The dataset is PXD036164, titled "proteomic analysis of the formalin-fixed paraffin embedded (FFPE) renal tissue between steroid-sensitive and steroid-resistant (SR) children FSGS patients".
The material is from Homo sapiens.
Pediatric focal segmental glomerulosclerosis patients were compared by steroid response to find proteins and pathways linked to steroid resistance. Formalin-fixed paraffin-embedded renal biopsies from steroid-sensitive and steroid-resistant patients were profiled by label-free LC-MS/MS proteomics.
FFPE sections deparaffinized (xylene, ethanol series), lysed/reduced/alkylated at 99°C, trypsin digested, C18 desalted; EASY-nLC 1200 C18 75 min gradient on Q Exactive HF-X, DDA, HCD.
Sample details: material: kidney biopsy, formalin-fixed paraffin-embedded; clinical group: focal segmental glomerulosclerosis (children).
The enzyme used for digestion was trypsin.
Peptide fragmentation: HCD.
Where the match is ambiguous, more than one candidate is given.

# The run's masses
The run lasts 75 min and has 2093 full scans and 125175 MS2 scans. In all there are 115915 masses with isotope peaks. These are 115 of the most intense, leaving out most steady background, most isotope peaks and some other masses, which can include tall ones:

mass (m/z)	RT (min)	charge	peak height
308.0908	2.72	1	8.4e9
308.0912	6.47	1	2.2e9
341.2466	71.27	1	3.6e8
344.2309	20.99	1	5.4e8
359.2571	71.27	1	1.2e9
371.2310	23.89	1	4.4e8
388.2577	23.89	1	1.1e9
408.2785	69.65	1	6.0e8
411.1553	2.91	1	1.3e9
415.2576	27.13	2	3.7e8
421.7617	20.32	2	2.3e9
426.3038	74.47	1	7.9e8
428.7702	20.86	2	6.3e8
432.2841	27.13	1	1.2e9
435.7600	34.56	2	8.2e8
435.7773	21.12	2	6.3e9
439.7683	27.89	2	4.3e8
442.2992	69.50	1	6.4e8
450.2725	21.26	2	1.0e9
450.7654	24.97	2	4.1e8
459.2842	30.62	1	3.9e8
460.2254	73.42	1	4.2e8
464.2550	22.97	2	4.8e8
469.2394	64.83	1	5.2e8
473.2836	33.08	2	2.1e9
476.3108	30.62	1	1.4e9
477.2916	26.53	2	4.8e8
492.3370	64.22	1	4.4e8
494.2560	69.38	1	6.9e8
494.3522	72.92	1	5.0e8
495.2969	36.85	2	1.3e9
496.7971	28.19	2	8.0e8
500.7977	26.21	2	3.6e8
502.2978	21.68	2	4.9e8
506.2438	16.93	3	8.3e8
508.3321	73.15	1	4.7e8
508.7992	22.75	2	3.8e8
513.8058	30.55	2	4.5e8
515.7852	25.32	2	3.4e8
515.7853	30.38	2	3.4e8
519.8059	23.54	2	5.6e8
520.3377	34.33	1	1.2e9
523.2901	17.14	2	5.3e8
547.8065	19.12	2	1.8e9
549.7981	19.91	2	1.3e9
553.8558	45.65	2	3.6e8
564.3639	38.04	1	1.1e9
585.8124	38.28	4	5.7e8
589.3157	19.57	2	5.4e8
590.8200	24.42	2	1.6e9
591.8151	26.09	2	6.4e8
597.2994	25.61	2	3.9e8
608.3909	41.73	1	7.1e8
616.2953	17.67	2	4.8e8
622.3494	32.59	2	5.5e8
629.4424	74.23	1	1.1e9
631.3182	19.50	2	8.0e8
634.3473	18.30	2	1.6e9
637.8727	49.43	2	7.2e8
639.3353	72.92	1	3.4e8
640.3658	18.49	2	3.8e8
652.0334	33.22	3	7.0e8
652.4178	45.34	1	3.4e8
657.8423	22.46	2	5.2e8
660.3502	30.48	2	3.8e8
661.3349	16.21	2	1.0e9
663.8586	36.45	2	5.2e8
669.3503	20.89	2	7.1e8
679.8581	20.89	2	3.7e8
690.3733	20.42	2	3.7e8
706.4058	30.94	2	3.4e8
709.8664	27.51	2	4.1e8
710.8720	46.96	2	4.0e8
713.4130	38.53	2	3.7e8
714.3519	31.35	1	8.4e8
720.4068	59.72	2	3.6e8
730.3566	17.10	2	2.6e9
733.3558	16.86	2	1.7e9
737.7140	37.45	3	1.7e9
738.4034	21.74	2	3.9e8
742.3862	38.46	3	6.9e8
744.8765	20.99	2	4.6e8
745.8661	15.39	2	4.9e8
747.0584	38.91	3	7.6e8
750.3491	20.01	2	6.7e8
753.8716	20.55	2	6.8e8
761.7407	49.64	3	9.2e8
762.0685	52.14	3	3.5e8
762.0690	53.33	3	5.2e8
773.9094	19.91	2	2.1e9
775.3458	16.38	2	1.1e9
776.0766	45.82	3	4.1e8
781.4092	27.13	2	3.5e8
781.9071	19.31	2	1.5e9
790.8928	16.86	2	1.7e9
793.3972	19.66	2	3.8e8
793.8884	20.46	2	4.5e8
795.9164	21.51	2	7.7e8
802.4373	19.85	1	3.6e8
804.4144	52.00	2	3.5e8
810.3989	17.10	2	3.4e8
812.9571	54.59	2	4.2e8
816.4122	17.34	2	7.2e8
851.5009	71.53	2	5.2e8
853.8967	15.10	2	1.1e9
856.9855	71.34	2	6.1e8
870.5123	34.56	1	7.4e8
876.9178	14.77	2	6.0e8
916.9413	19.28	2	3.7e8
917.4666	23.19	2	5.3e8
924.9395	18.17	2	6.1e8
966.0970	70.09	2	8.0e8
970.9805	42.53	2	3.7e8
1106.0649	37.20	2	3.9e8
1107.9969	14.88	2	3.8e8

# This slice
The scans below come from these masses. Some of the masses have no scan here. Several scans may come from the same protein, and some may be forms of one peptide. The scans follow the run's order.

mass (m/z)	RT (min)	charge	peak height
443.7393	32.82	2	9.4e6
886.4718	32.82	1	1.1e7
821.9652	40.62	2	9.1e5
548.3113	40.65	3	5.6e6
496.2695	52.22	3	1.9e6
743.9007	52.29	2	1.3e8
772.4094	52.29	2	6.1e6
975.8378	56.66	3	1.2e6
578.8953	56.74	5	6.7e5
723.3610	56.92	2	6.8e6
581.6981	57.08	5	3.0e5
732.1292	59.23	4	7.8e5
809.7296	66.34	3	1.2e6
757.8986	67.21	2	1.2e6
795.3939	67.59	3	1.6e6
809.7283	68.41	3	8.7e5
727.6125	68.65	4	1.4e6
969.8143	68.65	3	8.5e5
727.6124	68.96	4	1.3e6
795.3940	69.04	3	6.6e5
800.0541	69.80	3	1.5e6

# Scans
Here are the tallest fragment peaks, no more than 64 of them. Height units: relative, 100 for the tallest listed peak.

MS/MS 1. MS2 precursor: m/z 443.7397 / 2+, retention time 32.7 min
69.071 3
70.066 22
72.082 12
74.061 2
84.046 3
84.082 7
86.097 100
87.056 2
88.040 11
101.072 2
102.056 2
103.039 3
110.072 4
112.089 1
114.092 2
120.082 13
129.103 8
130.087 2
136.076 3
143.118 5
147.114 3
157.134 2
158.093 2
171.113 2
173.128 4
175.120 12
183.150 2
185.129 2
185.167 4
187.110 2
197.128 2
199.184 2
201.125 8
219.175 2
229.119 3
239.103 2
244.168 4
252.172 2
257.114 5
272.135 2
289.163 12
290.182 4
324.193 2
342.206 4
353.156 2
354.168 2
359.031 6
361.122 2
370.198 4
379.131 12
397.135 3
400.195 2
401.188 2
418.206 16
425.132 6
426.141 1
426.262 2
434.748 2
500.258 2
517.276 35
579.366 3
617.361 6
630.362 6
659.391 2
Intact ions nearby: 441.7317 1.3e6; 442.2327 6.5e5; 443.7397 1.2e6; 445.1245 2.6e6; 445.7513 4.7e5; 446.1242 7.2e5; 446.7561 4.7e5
Matched peaks:
175.12 y1+ +R
289.16 y2+ +N
418.21 y3+ +E
517.28 y4+ +V
630.36 y5+ +I
257.11 b2+ +[Formyl]-ID
370.20 b3+ +I
158.09 y1-NH3+
272.14 y2-NH3+
400.20 y3-H2O+
239.10 b2-H2O+
114.09 a1+
229.12 a2+
342.21 a3+
72.08 immonium V
84.05 immonium E-H2O
86.10 immonium L/I
87.06 immonium N
88.04 immonium D
102.06 immonium E
112.09 immonium R-NH3
Proposed sequence: [Formyl]-IDIVENR
Est. probability: 85%
Source protein: Argininosuccinate synthase (ASS1, P00966)

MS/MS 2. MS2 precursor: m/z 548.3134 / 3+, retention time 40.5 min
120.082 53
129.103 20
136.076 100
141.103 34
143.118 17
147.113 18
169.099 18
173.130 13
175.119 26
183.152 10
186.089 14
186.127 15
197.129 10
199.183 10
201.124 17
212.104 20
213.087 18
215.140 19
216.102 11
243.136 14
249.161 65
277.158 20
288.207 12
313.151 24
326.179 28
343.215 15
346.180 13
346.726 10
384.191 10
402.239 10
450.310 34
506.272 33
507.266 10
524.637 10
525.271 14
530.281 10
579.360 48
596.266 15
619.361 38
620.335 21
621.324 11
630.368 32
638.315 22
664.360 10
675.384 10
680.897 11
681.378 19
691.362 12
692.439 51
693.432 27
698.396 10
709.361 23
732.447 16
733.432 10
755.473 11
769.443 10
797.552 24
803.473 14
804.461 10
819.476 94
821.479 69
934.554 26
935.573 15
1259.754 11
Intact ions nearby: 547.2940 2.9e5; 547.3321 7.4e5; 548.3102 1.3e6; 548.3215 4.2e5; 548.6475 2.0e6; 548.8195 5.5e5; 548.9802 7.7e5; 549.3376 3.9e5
Matched peaks:
147.11 y1+ +K
450.31 y3+ +FK[Dimethyl]
579.36 y4+ +E
692.44 y5+ +I
346.73 y5++
821.48 y6+ +E
934.55 y7+ +L
1259.75 y10+ +PDI
630.37 y10++
680.90 y11++ +T
169.10 b2+ +AP
384.19 b4+ +NT
596.27 b6+ +PD
709.36 b7+ +I
129.10 y1-H2O+
803.47 y6-H2O+
804.46 y6-NH3+
402.24 y6-H2O++
141.10 a2+
313.15 int PNT
638.32 int PNTPDI
120.08 immonium F
Proposed sequence: APNTPDILEIEFK[Dimethyl]K
Est. probability: 90%
Source protein: Argininosuccinate synthase (ASS1, P00966)

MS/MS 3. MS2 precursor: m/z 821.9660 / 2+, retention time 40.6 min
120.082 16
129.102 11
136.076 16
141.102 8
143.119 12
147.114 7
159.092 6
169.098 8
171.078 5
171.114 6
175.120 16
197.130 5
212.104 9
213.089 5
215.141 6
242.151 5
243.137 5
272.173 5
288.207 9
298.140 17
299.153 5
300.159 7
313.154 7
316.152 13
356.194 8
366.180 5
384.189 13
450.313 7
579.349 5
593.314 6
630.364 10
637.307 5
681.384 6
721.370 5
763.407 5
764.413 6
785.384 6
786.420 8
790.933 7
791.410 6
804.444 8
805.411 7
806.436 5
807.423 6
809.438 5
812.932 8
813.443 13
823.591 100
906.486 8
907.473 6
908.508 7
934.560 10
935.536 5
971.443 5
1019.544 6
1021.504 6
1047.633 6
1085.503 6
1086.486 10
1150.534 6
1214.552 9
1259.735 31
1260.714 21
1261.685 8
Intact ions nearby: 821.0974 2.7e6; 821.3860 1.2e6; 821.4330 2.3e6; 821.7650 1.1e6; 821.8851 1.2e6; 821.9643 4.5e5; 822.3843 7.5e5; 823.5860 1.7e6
Same neutral mass as scan 2, in a different charge state and at about the same time. The peaks in common include scan 2's b2+, b4+, y1+, y3+, y4+, y7+, y10+ and y10++.
Matched peaks:
147.11 y1+ +K
450.31 y3+ +FK[Dimethyl]
579.35 y4+ +E
934.56 y7+ +LEI
1047.63 y8+ +I
1259.74 y10+ +PD
630.36 y10++
169.10 b2+ +AP
384.19 b4+ +NT
129.10 y1-H2O+
804.44 y6-NH3+
366.18 b4-H2O+
805.41 b8-NH3+
141.10 a2+
356.19 a4+
813.44 prec-NH3++
681.38 int PDILEI
120.08 immonium F
Proposed sequence: APNTPDILEIEFK[Dimethyl]K
Est. probability: 90%
Source protein: Argininosuccinate synthase (ASS1, P00966)

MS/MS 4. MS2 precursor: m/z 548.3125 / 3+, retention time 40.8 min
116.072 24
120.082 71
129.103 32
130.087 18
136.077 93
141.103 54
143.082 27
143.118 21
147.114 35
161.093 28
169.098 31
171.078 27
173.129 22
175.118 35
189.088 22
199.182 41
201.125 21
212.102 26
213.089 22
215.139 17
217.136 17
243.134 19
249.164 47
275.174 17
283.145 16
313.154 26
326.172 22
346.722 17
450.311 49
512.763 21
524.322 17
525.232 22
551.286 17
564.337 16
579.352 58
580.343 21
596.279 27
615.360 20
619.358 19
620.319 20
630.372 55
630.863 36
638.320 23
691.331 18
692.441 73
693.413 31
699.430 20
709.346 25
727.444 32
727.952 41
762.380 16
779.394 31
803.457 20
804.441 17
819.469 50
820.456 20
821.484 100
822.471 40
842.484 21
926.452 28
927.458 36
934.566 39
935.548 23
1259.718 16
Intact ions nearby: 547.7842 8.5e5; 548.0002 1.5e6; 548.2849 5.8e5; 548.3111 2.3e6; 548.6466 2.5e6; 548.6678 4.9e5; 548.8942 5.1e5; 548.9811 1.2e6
Same neutral mass as scan 3, at another charge and at about the same time. The peaks in common include that scan's b2+, y1+, y3+, y4+, y7+, y10+ and y10++.
Matched peaks:
147.11 y1+ +K
450.31 y3+ +FK[Dimethyl]
579.35 y4+ +E
692.44 y5+ +I
346.72 y5++
821.48 y6+ +E
934.57 y7+ +L
524.32 y8++ +I
1259.72 y10+ +PD
630.37 y10++
169.10 b2+ +AP
283.15 b3+ +N
596.28 b6+ +TPD
709.35 b7+ +I
129.10 y1-H2O+
130.09 y1-NH3+
803.46 y6-H2O+
691.33 b7-H2O+
804.44 b8-H2O+
141.10 a2+
313.15 int PNT
326.17 int PDI
525.23 int PNTPD
638.32 int PNTPDI
120.08 immonium F
Proposed sequence: APNTPDILEIEFK[Dimethyl]K
Est. probability: 90%
Source protein: Argininosuccinate synthase (ASS1, P00966)

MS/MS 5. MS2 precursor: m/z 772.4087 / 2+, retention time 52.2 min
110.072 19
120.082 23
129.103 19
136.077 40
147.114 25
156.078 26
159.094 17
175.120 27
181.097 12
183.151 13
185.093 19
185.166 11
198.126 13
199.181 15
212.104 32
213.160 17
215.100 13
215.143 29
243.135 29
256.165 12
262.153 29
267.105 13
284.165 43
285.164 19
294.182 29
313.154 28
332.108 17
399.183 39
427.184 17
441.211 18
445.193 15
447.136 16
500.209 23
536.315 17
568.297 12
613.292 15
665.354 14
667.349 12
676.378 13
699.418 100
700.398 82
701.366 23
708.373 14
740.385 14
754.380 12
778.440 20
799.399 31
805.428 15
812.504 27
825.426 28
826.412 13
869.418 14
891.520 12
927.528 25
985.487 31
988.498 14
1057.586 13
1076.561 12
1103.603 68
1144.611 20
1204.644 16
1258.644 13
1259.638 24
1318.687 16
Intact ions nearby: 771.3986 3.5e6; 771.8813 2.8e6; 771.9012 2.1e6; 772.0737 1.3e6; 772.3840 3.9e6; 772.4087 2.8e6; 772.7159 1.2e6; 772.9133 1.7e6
Matched peaks:
147.11 y1+ +K
294.18 y2+ +F
536.32 y4+ +IE
665.35 y5+ +E
778.44 y6+ +L
891.52 y7+ +I
1103.60 y9+ +PD
1204.64 y10+ +T
1318.69 y11+ +N
708.37 y12++ +P
441.21 b4+
129.10 y1-H2O+
198.13 a2+
120.08 immonium F
Proposed sequence: [Carbamidomethyl]-APNTPDILEIEFK
Est. probability: 90%
Source protein: Argininosuccinate synthase (ASS1, P00966)

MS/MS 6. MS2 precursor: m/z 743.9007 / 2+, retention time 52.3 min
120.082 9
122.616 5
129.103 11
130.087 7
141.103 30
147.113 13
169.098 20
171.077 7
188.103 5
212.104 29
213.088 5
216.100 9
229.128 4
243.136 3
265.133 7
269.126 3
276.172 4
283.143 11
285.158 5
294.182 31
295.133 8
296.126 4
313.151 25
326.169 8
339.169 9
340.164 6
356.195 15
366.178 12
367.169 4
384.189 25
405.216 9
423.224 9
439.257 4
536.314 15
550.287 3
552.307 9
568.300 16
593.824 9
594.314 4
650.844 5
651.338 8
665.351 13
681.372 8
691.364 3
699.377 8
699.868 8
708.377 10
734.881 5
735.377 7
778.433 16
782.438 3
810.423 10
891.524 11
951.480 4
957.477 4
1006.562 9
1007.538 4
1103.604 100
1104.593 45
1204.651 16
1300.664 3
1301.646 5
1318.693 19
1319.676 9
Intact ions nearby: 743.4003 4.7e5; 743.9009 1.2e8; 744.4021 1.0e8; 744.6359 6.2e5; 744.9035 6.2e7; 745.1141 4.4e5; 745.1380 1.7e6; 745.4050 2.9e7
Compared with scan 5, this peptide measures about 57.02 Da lighter. Shared peaks include that scan's y4+, y5+, y6+, y7+, y9+, y10+, y11+ and y12++. Moved by the same mass: that scan's b4+ to 384.19.
Matched peaks:
147.11 y1+ +K
294.18 y2+ +F
423.22 y3+ +E
536.31 y4+ +I
665.35 y5+ +E
778.43 y6+ +L
891.52 y7+ +I
1103.60 y9+ +PD
552.31 y9++
1204.65 y10+ +T
1318.69 y11+ +N
708.38 y12++ +P
169.10 b2+ +AP
283.14 b3+ +N
384.19 b4+ +T
951.48 b9+
129.10 y1-H2O+
130.09 y1-NH3+
276.17 y2-H2O+
405.22 y3-H2O+
593.82 y10-H2O++
594.31 y10-NH3++
650.84 y11-H2O++
651.34 y11-NH3++
699.38 y12-H2O++
699.87 y12-NH3++
265.13 b3-H2O+
366.18 b4-H2O+
141.10 a2+
356.20 a4+
735.38 prec-NH3++
188.10 int NT-CO
212.10 int PN
213.09 int PD
216.10 int NT
243.14 int LE
313.15 int PNT
326.17 int PDI
439.26 int PDIL
568.30 int PDILE
120.08 immonium F
Proposed sequence: APNTPDILEIEFK
Est. probability: 99%
Source protein: Argininosuccinate synthase (ASS1, P00966)

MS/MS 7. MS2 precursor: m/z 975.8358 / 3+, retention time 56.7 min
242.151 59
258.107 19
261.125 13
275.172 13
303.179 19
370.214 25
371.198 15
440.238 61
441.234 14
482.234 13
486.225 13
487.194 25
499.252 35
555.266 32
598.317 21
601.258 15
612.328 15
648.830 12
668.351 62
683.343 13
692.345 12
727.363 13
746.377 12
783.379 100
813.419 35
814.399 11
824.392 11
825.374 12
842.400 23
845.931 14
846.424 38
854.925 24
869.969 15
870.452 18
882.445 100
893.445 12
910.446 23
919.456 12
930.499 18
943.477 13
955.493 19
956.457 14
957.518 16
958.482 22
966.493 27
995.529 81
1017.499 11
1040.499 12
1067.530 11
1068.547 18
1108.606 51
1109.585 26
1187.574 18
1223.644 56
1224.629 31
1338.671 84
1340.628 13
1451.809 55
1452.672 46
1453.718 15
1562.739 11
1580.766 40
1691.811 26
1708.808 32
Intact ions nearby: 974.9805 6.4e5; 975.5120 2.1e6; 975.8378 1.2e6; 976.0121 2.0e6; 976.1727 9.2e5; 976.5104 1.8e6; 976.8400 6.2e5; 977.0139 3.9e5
Matched peaks:
275.17 y3+ +AGK
1040.50 y9+
1187.57 y10+ +F
930.50 b9+
1067.53 b10+ +H
598.32 b11++ +Q
648.83 b12++ +T
692.35 b13++ +S
813.42 b15++ +LE
869.97 b16++ +L
943.48 b17++ +F
683.34 b13-H2O++
Proposed sequence: VTNVK[Methyl]DGTTHQTSLELFM[Oxidation]YLNEVAGK
Est. probability: 25%
Next best: VTNVKD[Methyl]GTTHQTSLELFM[Oxidation]YLNEVAGK 5%
Source protein: Argininosuccinate synthase (ASS1, P00966), if the peptide is right

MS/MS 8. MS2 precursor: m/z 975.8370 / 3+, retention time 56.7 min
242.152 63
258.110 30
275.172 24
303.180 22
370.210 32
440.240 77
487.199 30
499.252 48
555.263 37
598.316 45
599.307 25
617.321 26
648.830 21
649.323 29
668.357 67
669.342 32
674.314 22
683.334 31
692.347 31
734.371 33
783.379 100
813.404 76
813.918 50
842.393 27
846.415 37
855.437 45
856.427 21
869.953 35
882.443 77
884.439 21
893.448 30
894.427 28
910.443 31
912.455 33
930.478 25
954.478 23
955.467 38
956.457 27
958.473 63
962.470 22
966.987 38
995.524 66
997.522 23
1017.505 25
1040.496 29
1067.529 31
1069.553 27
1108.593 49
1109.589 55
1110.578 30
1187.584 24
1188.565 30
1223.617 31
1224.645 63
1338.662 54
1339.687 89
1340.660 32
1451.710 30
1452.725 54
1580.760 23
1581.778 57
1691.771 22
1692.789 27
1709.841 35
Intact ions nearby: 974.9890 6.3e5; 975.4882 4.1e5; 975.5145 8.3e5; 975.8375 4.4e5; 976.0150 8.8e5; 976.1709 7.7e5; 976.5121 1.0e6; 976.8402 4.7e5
Matched peaks:
275.17 y3+ +AGK
617.32 y6+ +NEV
1040.50 y9+ +M[Oxidation]YL
1187.58 y10+ +F
930.48 b9+
1067.53 b10+ +H
598.32 b11++ +Q
648.83 b12++ +T
692.35 b13++ +S
813.40 b15++ +LE
869.95 b16++ +L
599.31 y6-H2O+
683.33 b13-H2O++
Proposed sequence: VTNVK[Methyl]DGTTHQTSLELFM[Oxidation]YLNEVAGK
Est. probability: 25%
Next best: VTNVKD[Methyl]GTTHQTSLELFM[Oxidation]YLNEVAGK 5%
Source protein: Argininosuccinate synthase (ASS1, P00966), if the peptide is right

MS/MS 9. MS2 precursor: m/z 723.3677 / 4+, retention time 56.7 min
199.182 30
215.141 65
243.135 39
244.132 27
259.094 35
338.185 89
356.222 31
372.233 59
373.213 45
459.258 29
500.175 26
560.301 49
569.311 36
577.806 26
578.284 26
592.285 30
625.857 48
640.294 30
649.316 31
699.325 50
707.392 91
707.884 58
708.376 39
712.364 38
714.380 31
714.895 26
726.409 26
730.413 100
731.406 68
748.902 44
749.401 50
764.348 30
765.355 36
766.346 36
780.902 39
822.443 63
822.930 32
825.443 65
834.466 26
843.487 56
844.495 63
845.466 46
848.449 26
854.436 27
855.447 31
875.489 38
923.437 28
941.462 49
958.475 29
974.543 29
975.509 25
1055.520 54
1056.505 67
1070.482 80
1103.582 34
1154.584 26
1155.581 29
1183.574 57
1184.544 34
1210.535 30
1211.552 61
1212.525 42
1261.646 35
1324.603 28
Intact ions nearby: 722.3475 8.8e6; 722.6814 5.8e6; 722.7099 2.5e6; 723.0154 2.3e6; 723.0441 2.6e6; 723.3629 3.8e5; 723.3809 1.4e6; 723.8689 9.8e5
Matched peaks:
569.31 y11++
625.86 y12++ +L
707.39 y13++ +Y
780.90 y14++ +M[Oxidation]
854.44 y15++ +F
975.51 y17++ +EL
1070.48 b10+
1183.57 b11+ +L
592.29 b11++
560.30 y11-H2O++
748.90 y14-CH4SO++
822.44 y15-CH4SO++
923.44 b9-H2O+
749.40 y14-CH4SO++ M+1
Proposed sequence: DGTTHQTSLELFM[Oxidation]YLNEVAGK[Methyl]HGVGR
Est. probability: 30%
Next best: DGTTHQTSLELFM[Oxidation]YLNE[Methyl]VAGKHGVGR 10%
Source protein: Argininosuccinate synthase (ASS1, P00966), if the peptide is right

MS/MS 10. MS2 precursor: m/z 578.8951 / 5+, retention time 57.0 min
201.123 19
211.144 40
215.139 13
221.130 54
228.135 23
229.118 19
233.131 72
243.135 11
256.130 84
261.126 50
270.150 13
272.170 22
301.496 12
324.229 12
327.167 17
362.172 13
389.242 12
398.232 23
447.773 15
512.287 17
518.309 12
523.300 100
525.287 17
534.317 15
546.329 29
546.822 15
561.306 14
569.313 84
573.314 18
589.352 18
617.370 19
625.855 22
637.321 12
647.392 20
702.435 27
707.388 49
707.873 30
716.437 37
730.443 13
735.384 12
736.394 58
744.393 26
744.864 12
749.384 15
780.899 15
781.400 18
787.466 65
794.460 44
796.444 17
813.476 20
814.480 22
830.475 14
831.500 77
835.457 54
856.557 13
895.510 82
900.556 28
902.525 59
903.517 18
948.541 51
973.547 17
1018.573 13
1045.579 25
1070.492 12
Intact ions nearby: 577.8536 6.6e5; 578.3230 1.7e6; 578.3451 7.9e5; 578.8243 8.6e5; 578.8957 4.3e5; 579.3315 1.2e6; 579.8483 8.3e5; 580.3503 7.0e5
Matched peaks:
525.29 y5+
398.23 y8++ +AGK[Methyl]
447.77 y9++ +V
512.29 y10++ +E
569.31 y11++ +N
625.86 y12++ +L
707.39 y13++ +Y
780.90 y14++ +M[Oxidation]
1070.49 b10+
781.40 y14++ M+1
Proposed sequence: DGTTHQTSLELFM[Oxidation]YLNEVAGK[Methyl]HGVGR
Est. probability: 35%
Source protein: Argininosuccinate synthase (ASS1, P00966), if the peptide is right

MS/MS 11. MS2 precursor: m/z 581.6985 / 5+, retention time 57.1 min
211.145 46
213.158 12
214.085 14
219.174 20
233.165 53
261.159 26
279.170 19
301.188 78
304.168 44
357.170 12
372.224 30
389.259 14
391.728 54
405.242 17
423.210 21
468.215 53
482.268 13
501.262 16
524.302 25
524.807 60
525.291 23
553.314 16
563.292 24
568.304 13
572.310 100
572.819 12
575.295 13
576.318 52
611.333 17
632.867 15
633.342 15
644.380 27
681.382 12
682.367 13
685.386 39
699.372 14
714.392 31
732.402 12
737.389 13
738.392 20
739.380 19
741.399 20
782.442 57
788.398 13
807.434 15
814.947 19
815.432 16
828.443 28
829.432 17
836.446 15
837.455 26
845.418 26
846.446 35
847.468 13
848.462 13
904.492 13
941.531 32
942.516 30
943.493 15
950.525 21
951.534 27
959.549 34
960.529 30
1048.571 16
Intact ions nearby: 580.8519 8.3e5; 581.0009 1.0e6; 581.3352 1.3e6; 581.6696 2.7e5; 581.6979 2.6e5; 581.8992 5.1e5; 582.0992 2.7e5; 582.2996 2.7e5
Matched peaks:
525.29 y5+
405.24 y8++ +AGK[Dimethyl]
576.32 y11++ +NEV
632.87 y12++ +L
714.39 y13++ +Y
Proposed sequence: DGTTHQTSLELFM[Oxidation]YLNEVAGK[Dimethyl]HGVGR
Est. probability: 35%
Source protein: Argininosuccinate synthase (ASS1, P00966), if the peptide is right

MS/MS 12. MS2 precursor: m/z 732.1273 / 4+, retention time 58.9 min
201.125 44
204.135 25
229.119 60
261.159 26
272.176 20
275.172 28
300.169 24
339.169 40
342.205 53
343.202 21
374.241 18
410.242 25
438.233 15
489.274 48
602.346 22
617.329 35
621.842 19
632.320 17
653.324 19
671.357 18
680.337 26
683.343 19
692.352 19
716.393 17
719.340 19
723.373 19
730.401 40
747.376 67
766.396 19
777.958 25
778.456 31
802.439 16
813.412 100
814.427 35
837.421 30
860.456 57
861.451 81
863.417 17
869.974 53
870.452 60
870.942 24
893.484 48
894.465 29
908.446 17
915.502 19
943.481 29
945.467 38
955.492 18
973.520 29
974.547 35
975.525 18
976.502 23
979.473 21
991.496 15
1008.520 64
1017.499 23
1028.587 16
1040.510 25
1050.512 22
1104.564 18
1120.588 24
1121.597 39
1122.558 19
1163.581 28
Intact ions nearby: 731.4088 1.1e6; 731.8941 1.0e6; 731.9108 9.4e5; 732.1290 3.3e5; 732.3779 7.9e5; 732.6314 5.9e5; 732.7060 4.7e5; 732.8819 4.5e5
Matched peaks:
204.14 y2+ +GK
275.17 y3+ +A
374.24 y4+ +V
617.33 y6+ +NE
730.40 y7+ +L
893.48 y8+ +Y
1040.51 y9+ +M[Oxidation]
201.13 b2+ +VT
692.35 b13++
813.41 b15++ +LE
943.48 b17++ +LF
438.23 y8-H2O++
1050.51 b10-NH3+
683.34 b13-H2O++
861.45 b16-NH3++
Proposed sequence: VTNVK[Methyl]DGTTHQTSLELFM[Oxidation]YLNEVAGK
Est. probability: 25%
Next best: VTNVKD[Methyl]GTTHQTSLELFM[Oxidation]YLNEVAGK 5%
Source protein: Argininosuccinate synthase (ASS1, P00966), if the peptide is right

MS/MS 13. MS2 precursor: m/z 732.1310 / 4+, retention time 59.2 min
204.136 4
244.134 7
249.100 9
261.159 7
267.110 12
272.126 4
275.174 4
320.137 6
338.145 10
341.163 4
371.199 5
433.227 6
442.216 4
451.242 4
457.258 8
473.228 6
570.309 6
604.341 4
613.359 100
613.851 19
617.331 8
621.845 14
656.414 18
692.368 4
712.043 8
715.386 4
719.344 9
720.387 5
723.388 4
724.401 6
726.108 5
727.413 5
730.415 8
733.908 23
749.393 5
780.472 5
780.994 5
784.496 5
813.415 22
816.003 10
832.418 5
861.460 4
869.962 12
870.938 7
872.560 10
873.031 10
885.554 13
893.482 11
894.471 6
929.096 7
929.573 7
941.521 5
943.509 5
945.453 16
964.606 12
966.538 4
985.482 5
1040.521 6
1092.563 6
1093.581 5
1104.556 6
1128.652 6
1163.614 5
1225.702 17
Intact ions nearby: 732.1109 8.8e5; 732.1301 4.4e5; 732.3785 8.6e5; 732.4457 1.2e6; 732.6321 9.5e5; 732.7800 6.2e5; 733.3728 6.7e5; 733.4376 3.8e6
Matched peaks:
204.14 y2+ +GK
275.17 y3+ +A
617.33 y6+ +NEV
730.42 y7+ +L
893.48 y8+ +Y
1040.52 y9+ +M[Oxidation]
813.42 b15++
869.96 b16++ +L
Proposed sequence: VTNVK[Methyl]DGTTHQTSLELFM[Oxidation]YLNEVAGK
Est. probability: 20%
Next best: VTNVKDGTTHQTSLE[Methyl]LFM[Oxidation]YLNEVAGK 5%; VTNVKD[Methyl]GTTHQTSLELFM[Oxidation]YLNEVAGK 5%
Source protein: Argininosuccinate synthase (ASS1, P00966), if the peptide is right

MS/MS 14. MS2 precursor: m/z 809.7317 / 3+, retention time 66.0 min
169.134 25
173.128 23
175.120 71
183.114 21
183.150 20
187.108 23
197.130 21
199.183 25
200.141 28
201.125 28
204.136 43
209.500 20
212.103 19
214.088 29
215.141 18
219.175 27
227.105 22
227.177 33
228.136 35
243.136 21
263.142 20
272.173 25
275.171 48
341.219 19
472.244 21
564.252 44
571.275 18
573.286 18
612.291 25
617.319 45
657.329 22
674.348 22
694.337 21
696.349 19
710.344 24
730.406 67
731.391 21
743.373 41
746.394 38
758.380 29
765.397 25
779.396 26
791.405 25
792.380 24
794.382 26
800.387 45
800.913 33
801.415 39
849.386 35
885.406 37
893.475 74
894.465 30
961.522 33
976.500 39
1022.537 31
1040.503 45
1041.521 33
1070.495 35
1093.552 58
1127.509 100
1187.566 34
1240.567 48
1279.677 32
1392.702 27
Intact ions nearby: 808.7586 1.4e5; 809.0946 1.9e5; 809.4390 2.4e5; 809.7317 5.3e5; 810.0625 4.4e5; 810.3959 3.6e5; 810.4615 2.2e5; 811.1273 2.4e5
Matched peaks:
204.14 y2+ +GK
275.17 y3+ +A
617.32 y6+ +NEV
730.41 y7+ +L
893.48 y8+ +Y
1040.50 y9+ +M[Oxidation]
1187.57 y10+ +F
1127.51 b10+
564.25 b10++
1240.57 b11+ +L
694.34 b12++ +F
849.39 b14++ +M[Oxidation]Y
187.11 y2-NH3+
243.14 y5-H2O++
612.29 b11-NH3++
228.14 int VAG
Proposed sequence: DGTTH[Carbamidomethyl]QTSLELFM[Oxidation]YLNEVAGK
Est. probability: 35%
Source protein: Argininosuccinate synthase (ASS1, P00966), if the peptide is right

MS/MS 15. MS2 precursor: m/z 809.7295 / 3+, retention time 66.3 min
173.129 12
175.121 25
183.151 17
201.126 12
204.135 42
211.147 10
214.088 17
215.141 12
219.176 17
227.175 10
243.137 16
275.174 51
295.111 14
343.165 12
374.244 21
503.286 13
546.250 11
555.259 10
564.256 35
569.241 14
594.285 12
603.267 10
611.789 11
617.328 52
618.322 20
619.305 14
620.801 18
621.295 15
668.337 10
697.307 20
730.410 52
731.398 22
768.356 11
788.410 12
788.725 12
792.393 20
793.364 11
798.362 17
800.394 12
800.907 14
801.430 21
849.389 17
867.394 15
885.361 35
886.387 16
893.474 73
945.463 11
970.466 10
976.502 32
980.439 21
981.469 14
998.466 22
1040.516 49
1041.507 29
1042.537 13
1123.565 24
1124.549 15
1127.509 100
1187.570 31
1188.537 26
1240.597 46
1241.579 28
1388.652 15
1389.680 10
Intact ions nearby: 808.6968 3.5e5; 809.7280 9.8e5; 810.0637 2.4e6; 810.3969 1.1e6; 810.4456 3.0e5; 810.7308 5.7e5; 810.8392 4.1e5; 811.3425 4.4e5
Matched peaks:
204.14 y2+ +GK
275.17 y3+ +A
374.24 y4+ +V
503.29 y5+ +E
617.33 y6+ +N
730.41 y7+ +L
893.47 y8+ +Y
1040.52 y9+ +M[Oxidation]
1187.57 y10+ +F
594.29 y10++
569.24 b5+
697.31 b6+ +Q
885.36 b8+ +TS
998.47 b9+ +L
1127.51 b10+ +E
564.26 b10++
1240.60 b11+ +L
620.80 b11++
849.39 b14++ +FM[Oxidation]Y
243.14 y5-H2O++
980.44 b9-H2O+
555.26 b10-H2O++
611.79 b11-H2O++
970.47 a9+
173.13 int SL-CO
201.13 int SL
295.11 int FM[Oxidation]
343.17 int NEV
Proposed sequence: DGTTH[Carbamidomethyl]QTSLELFM[Oxidation]YLNEVAGK
Est. probability: 65%
Source protein: Argininosuccinate synthase (ASS1, P00966), if the peptide is right

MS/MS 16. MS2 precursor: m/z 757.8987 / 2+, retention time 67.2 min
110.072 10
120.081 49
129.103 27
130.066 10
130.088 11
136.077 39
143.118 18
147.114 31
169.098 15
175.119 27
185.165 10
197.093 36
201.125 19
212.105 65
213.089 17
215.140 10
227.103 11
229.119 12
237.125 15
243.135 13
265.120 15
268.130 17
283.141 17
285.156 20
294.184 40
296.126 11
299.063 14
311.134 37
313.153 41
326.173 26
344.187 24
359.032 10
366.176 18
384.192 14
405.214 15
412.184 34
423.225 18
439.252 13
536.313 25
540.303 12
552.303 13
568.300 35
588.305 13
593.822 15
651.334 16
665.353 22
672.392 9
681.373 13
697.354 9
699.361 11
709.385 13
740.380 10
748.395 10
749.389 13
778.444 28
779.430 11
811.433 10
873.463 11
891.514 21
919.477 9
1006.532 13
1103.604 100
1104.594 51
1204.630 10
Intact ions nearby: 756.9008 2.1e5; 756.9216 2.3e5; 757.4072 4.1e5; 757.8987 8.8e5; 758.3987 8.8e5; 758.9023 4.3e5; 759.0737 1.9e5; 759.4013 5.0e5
Against scan 6, the neutral mass is about 28.00 Da heavier. Recurring here: scan 6's y3+, y4+, y5+, y6+, y7+, y9+, y9++ and y10+. Shifted by that mass: that scan's b2+ to 197.09, b3+ to 311.13, b4+ to 412.18.
Matched peaks:
147.11 y1+ +K
294.18 y2+ +F
423.23 y3+ +E
536.31 y4+ +I
665.35 y5+ +E
778.44 y6+ +L
891.51 y7+ +I
1006.53 y8+ +D
1103.60 y9+ +P
552.30 y9++
1204.63 y10+ +T
197.09 b2+ +[Formyl]-AP
311.13 b3+ +N
412.18 b4+ +T
129.10 y1-H2O+
130.09 y1-NH3+
405.21 y3-H2O+
593.82 y10-H2O++
651.33 y11-NH3++
699.36 y12-H2O++
169.10 a2+
283.14 a3+
384.19 a4+
749.39 prec-NH3++
201.13 int DI-CO
212.11 int PN
213.09 int PD
215.14 int LE-CO
229.12 int DI
243.14 int LE
313.15 int PNT
326.17 int PDI
568.30 int PDILE
120.08 immonium F
Proposed sequence: [Formyl]-APNTPDILEIEFK
Est. probability: 85%
Source protein: Argininosuccinate synthase (ASS1, P00966)

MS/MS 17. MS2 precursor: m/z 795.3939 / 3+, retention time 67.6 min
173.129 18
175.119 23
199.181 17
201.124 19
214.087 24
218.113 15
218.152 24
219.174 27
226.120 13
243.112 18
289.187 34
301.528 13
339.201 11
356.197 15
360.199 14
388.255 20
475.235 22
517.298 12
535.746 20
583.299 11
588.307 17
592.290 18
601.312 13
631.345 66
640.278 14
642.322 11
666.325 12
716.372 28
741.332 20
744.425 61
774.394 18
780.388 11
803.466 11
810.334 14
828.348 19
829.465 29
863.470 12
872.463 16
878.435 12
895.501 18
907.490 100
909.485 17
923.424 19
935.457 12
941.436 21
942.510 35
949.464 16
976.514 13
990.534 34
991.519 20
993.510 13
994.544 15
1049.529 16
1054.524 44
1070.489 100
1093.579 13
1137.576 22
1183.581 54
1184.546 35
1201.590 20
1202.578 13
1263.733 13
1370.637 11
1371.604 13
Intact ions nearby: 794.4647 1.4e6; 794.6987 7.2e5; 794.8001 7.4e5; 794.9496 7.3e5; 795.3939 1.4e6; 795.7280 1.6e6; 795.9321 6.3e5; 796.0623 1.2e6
Matched peaks: none
Proposed sequence: no reliable match

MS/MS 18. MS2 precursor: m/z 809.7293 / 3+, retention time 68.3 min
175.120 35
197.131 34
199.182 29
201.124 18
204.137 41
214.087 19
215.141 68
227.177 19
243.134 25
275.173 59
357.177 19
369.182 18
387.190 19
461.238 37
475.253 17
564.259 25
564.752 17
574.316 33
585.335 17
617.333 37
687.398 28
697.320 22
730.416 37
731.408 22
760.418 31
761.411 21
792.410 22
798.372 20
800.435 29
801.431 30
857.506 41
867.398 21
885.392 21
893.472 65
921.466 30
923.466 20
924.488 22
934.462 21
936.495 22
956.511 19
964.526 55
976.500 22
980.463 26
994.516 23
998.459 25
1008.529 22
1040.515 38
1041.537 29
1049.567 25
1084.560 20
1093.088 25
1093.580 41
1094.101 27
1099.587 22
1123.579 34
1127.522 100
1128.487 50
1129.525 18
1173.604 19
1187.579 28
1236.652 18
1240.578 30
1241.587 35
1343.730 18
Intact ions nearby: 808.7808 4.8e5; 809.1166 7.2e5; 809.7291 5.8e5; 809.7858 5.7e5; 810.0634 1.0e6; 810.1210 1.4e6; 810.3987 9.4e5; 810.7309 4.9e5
Matched peaks:
204.14 y2+ +GK
275.17 y3+ +A
617.33 y6+ +NEV
730.42 y7+ +L
893.47 y8+ +Y
1040.52 y9+ +M[Oxidation]
1187.58 y10+ +F
885.39 b8+
998.46 b9+ +L
1127.52 b10+ +E
564.26 b10++
1240.58 b11+ +L
1123.58 y10-CH4SO+
921.47 y16-NH3++
980.46 b9-H2O+
357.18 int LNE
1241.59 b11+ M+1
Proposed sequence: DGTTH[Carbamidomethyl]QTSLELFM[Oxidation]YLNEVAGK
Est. probability: 30%
Source protein: Argininosuccinate synthase (ASS1, P00966), if the peptide is right

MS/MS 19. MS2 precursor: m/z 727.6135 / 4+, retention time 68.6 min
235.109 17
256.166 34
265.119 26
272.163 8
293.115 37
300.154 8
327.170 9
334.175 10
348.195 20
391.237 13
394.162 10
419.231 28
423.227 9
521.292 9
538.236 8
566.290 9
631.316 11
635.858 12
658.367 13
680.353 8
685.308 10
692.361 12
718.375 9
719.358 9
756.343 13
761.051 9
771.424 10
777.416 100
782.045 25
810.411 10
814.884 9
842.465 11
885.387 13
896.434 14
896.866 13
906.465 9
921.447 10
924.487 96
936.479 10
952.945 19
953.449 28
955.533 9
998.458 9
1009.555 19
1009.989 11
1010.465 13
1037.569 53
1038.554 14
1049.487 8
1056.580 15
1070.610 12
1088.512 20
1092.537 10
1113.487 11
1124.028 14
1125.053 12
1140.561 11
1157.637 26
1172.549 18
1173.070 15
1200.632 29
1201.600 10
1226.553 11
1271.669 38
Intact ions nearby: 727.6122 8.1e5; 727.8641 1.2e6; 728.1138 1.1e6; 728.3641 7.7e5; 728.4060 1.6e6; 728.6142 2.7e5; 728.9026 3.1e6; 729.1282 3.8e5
Matched peaks:
538.24 y4+
685.31 y5+ +F
756.34 y6+ +A
885.39 y7+ +E
998.46 y8+ +I
1113.49 y9+ +D
1226.55 y10+ +L
814.88 y13++ +HAH[Carbamidomethyl]
952.95 y15++ +LY
1088.51 y18++ +GTI
1124.03 y19++ +A
782.05 y20+++ +P
334.18 b3+ +GIY
1049.49 y9-CH4SO+
953.45 y15++ M+1
Proposed sequence: GIYETPAGTILYHAH[Carbamidomethyl]LDIEAFTM[Oxidation]DR
Est. probability: 35%
Next best: GIYETPAGTILYH[Carbamidomethyl]AHLDIEAFTM[Oxidation]DR 35%
Source protein: Argininosuccinate synthase (ASS1, P00966), if the peptide is right

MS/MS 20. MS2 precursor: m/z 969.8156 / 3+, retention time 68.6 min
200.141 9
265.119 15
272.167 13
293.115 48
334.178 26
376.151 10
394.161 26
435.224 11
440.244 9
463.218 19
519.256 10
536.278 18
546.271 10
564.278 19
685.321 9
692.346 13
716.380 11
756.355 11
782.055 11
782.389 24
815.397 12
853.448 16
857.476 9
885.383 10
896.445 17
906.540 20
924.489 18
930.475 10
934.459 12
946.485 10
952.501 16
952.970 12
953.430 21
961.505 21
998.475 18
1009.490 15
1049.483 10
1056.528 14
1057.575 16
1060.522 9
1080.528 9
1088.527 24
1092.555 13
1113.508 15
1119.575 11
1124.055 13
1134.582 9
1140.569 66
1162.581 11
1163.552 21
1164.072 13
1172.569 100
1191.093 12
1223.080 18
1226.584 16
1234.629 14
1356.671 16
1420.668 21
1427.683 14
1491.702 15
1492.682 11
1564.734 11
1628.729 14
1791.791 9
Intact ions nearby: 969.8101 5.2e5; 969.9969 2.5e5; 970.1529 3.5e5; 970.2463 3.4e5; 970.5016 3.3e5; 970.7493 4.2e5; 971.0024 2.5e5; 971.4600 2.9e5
Matched peaks:
885.38 y7+
998.48 y8+ +I
1113.51 y9+ +D
1226.58 y10+ +L
1420.67 y11+ +H[Carbamidomethyl]
1491.70 y12+ +A
1628.73 y13+ +H
1791.79 y14+ +Y
952.97 y15++ +L
1009.49 y16++ +I
1088.53 y18++ +GT
1124.06 y19++ +A
1172.57 y20++ +P
1223.08 y21++ +T
334.18 b3+ +GIY
463.22 b4+ +E
564.28 b5+ +T
692.35 y6-CH4SO+
1162.58 y10-CH4SO+
1356.67 y11-CH4SO+
1163.55 y20-H2O++
1164.07 y20-NH3++
946.49 b17-H2O++
435.22 a4+
536.28 a5+
376.15 int YET-H2O
394.16 int YET
Proposed sequence: GIYETPAGTILYHAH[Carbamidomethyl]LDIEAFTM[Oxidation]DR
Est. probability: 90%
Source protein: Argininosuccinate synthase (ASS1, P00966)

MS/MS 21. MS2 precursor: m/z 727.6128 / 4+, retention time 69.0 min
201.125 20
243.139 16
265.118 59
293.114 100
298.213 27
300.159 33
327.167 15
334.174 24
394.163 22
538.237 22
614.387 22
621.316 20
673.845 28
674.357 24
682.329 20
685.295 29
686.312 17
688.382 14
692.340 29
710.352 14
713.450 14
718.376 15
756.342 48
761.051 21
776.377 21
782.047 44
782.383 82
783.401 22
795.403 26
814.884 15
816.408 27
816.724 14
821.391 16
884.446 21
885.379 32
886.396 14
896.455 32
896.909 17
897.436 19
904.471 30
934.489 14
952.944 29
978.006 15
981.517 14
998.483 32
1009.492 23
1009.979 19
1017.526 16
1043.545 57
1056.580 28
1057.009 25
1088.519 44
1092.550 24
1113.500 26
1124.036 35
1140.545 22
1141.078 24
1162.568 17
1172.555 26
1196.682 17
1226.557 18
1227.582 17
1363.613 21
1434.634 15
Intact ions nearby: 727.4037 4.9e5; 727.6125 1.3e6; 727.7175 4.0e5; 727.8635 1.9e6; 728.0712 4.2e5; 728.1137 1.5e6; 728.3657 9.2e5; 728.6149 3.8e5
Same neutral mass as scan 20, at another charge and at about the same time. A modification may sit on another residue here, which would move the fragments between the two sites. The peaks in common include scan 20's b3+, y7+, y9+, y10+, y16++, y18++, y19++ and y20++.
Matched peaks:
538.24 y4+
685.30 y5+ +F
756.34 y6+ +A
885.38 y7+ +E
1113.50 y9+ +DI
1226.56 y10+ +L
1363.61 y11+ +H
682.33 y11++
814.88 y13++ +H[Carbamidomethyl]A
952.94 y15++ +LY
1009.49 y16++ +I
1088.52 y18++ +GT
1124.04 y19++ +A
1172.56 y20++ +P
782.05 y20+++
334.17 b3+ +GIY
1162.57 y10-CH4SO+
327.17 int TPAG
782.38 y20+++ M+1
Proposed sequence: GIYETPAGTILYH[Carbamidomethyl]AHLDIEAFTM[Oxidation]DR
Est. probability: 50%
Next best: GIYETPAGTILYHAH[Carbamidomethyl]LDIEAFTM[Oxidation]DR 20%
Source protein: Argininosuccinate synthase (ASS1, P00966), if the peptide is right

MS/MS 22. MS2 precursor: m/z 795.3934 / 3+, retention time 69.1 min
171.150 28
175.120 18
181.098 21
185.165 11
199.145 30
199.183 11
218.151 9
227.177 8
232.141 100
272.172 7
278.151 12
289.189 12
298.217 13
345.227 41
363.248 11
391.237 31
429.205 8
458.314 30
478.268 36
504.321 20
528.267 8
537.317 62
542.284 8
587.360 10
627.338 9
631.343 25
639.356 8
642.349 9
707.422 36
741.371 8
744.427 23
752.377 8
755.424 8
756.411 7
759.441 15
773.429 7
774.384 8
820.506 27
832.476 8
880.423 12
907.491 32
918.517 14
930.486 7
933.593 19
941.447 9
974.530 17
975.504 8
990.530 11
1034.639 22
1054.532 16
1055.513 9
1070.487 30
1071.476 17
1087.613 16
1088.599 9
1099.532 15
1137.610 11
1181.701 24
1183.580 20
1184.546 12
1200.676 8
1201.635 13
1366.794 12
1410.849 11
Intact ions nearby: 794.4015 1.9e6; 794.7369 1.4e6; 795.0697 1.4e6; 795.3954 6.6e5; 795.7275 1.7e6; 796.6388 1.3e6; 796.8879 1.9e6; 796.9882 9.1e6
Matched peaks:
218.15 y2+ +GK[Methyl]
289.19 y3+ +A
631.34 y6+ +NEV
744.43 y7+ +L
907.49 y8+ +Y
1054.53 y9+ +M[Oxidation]
941.45 b9+
1070.49 b10+ +E
1183.58 b11+ +L
990.53 y9-CH4SO+
1137.61 y10-CH4SO+
1184.55 y10-NH3+
Proposed sequence: DGTTHQTSLELFM[Oxidation]YLNEVAGK[Methyl]
Est. probability: 35%
Source protein: Argininosuccinate synthase (ASS1, P00966), if the peptide is right

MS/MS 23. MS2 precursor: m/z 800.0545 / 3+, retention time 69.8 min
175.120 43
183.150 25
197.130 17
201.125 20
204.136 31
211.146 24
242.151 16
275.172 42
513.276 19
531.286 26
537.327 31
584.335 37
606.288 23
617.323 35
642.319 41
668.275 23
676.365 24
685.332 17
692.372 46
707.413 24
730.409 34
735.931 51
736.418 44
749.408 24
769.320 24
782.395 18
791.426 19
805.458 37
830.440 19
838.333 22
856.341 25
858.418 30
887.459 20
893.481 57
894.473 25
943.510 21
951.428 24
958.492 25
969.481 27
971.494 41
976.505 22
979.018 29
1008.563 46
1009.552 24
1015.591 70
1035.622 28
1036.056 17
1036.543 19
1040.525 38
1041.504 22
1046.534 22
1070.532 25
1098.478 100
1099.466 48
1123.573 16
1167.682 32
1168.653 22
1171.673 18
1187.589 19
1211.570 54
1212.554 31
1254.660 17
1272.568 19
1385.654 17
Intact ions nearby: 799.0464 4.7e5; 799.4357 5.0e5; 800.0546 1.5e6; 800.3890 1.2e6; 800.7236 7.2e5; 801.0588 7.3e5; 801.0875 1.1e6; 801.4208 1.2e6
Matched peaks:
204.14 y2+ +GK
275.17 y3+ +A
617.32 y6+ +NEV
730.41 y7+ +L
893.48 y8+ +Y
1040.53 y9+ +M[Oxidation]
1187.59 y10+ +F
668.28 b6+
769.32 b7+ +T
856.34 b8+ +S
1098.48 b10+ +LE
1211.57 b11+ +L
606.29 b11++
642.32 y11-NH3++
838.33 b8-H2O+
951.43 b9-H2O+
Proposed sequence: DGT[Formyl]THQTSLELFM[Oxidation]YLNEVAGK
Est. probability: 15%
Next best: DGTT[Formyl]HQTSLELFM[Oxidation]YLNEVAGK 10%; [Formyl]-DGTTHQTSLELFM[Oxidation]YLNEVAGK 5%
Source protein: Argininosuccinate synthase (ASS1, P00966), if the peptide is right

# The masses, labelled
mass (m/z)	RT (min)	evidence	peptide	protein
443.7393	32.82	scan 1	[Formyl]-IDIVENR	ASS1
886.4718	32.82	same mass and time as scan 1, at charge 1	[Formyl]-IDIVENR	ASS1
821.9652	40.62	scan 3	APNTPDILEIEFK[Dimethyl]K	ASS1
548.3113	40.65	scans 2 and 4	APNTPDILEIEFK[Dimethyl]K	ASS1
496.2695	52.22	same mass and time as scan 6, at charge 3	APNTPDILEIEFK	ASS1
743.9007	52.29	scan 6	APNTPDILEIEFK	ASS1
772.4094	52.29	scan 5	[Carbamidomethyl]-APNTPDILEIEFK	ASS1
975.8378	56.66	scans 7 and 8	VTNVK[Methyl]DGTTHQTSLELFM[Oxidation]YLNEVAGK (only a guess)	ASS1, if the peptide is right
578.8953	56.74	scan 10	DGTTHQTSLELFM[Oxidation]YLNEVAGK[Methyl]HGVGR (only a guess)	ASS1, if the peptide is right
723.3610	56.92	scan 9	DGTTHQTSLELFM[Oxidation]YLNEVAGK[Methyl]HGVGR (only a guess)	ASS1, if the peptide is right
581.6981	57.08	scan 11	DGTTHQTSLELFM[Oxidation]YLNEVAGK[Dimethyl]HGVGR (only a guess)	ASS1, if the peptide is right
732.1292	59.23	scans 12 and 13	VTNVK[Methyl]DGTTHQTSLELFM[Oxidation]YLNEVAGK (only a guess)	ASS1, if the peptide is right
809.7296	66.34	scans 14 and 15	DGTTH[Carbamidomethyl]QTSLELFM[Oxidation]YLNEVAGK (uncertain)	ASS1, if the peptide is right
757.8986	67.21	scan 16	[Formyl]-APNTPDILEIEFK	ASS1
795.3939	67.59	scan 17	unlabelled	-
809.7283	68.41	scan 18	DGTTH[Carbamidomethyl]QTSLELFM[Oxidation]YLNEVAGK (only a guess)	ASS1, if the peptide is right
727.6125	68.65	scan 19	GIYETPAGTILYHAH[Carbamidomethyl]LDIEAFTM[Oxidation]DR (only a guess)	ASS1, if the peptide is right
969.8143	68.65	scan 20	GIYETPAGTILYHAH[Carbamidomethyl]LDIEAFTM[Oxidation]DR	ASS1
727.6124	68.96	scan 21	GIYETPAGTILYH[Carbamidomethyl]AHLDIEAFTM[Oxidation]DR (uncertain)	ASS1, if the peptide is right
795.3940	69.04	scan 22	DGTTHQTSLELFM[Oxidation]YLNEVAGK[Methyl] (only a guess)	ASS1, if the peptide is right
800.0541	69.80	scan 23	DGT[Formyl]THQTSLELFM[Oxidation]YLNEVAGK (only a guess)	ASS1, if the peptide is right

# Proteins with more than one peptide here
- Scans 1, 2, 3, 4, 5, 6, 16 and 20: 4 peptides of Argininosuccinate synthase (ASS1, P00966). These scans cover residues 216-229, 266-272 and 280-304 of its 412 residues. Scans 7, 8, 9, 10, 11, 12, 13, 14, 15, 18, 19, 21, 22 and 23 may belong here too.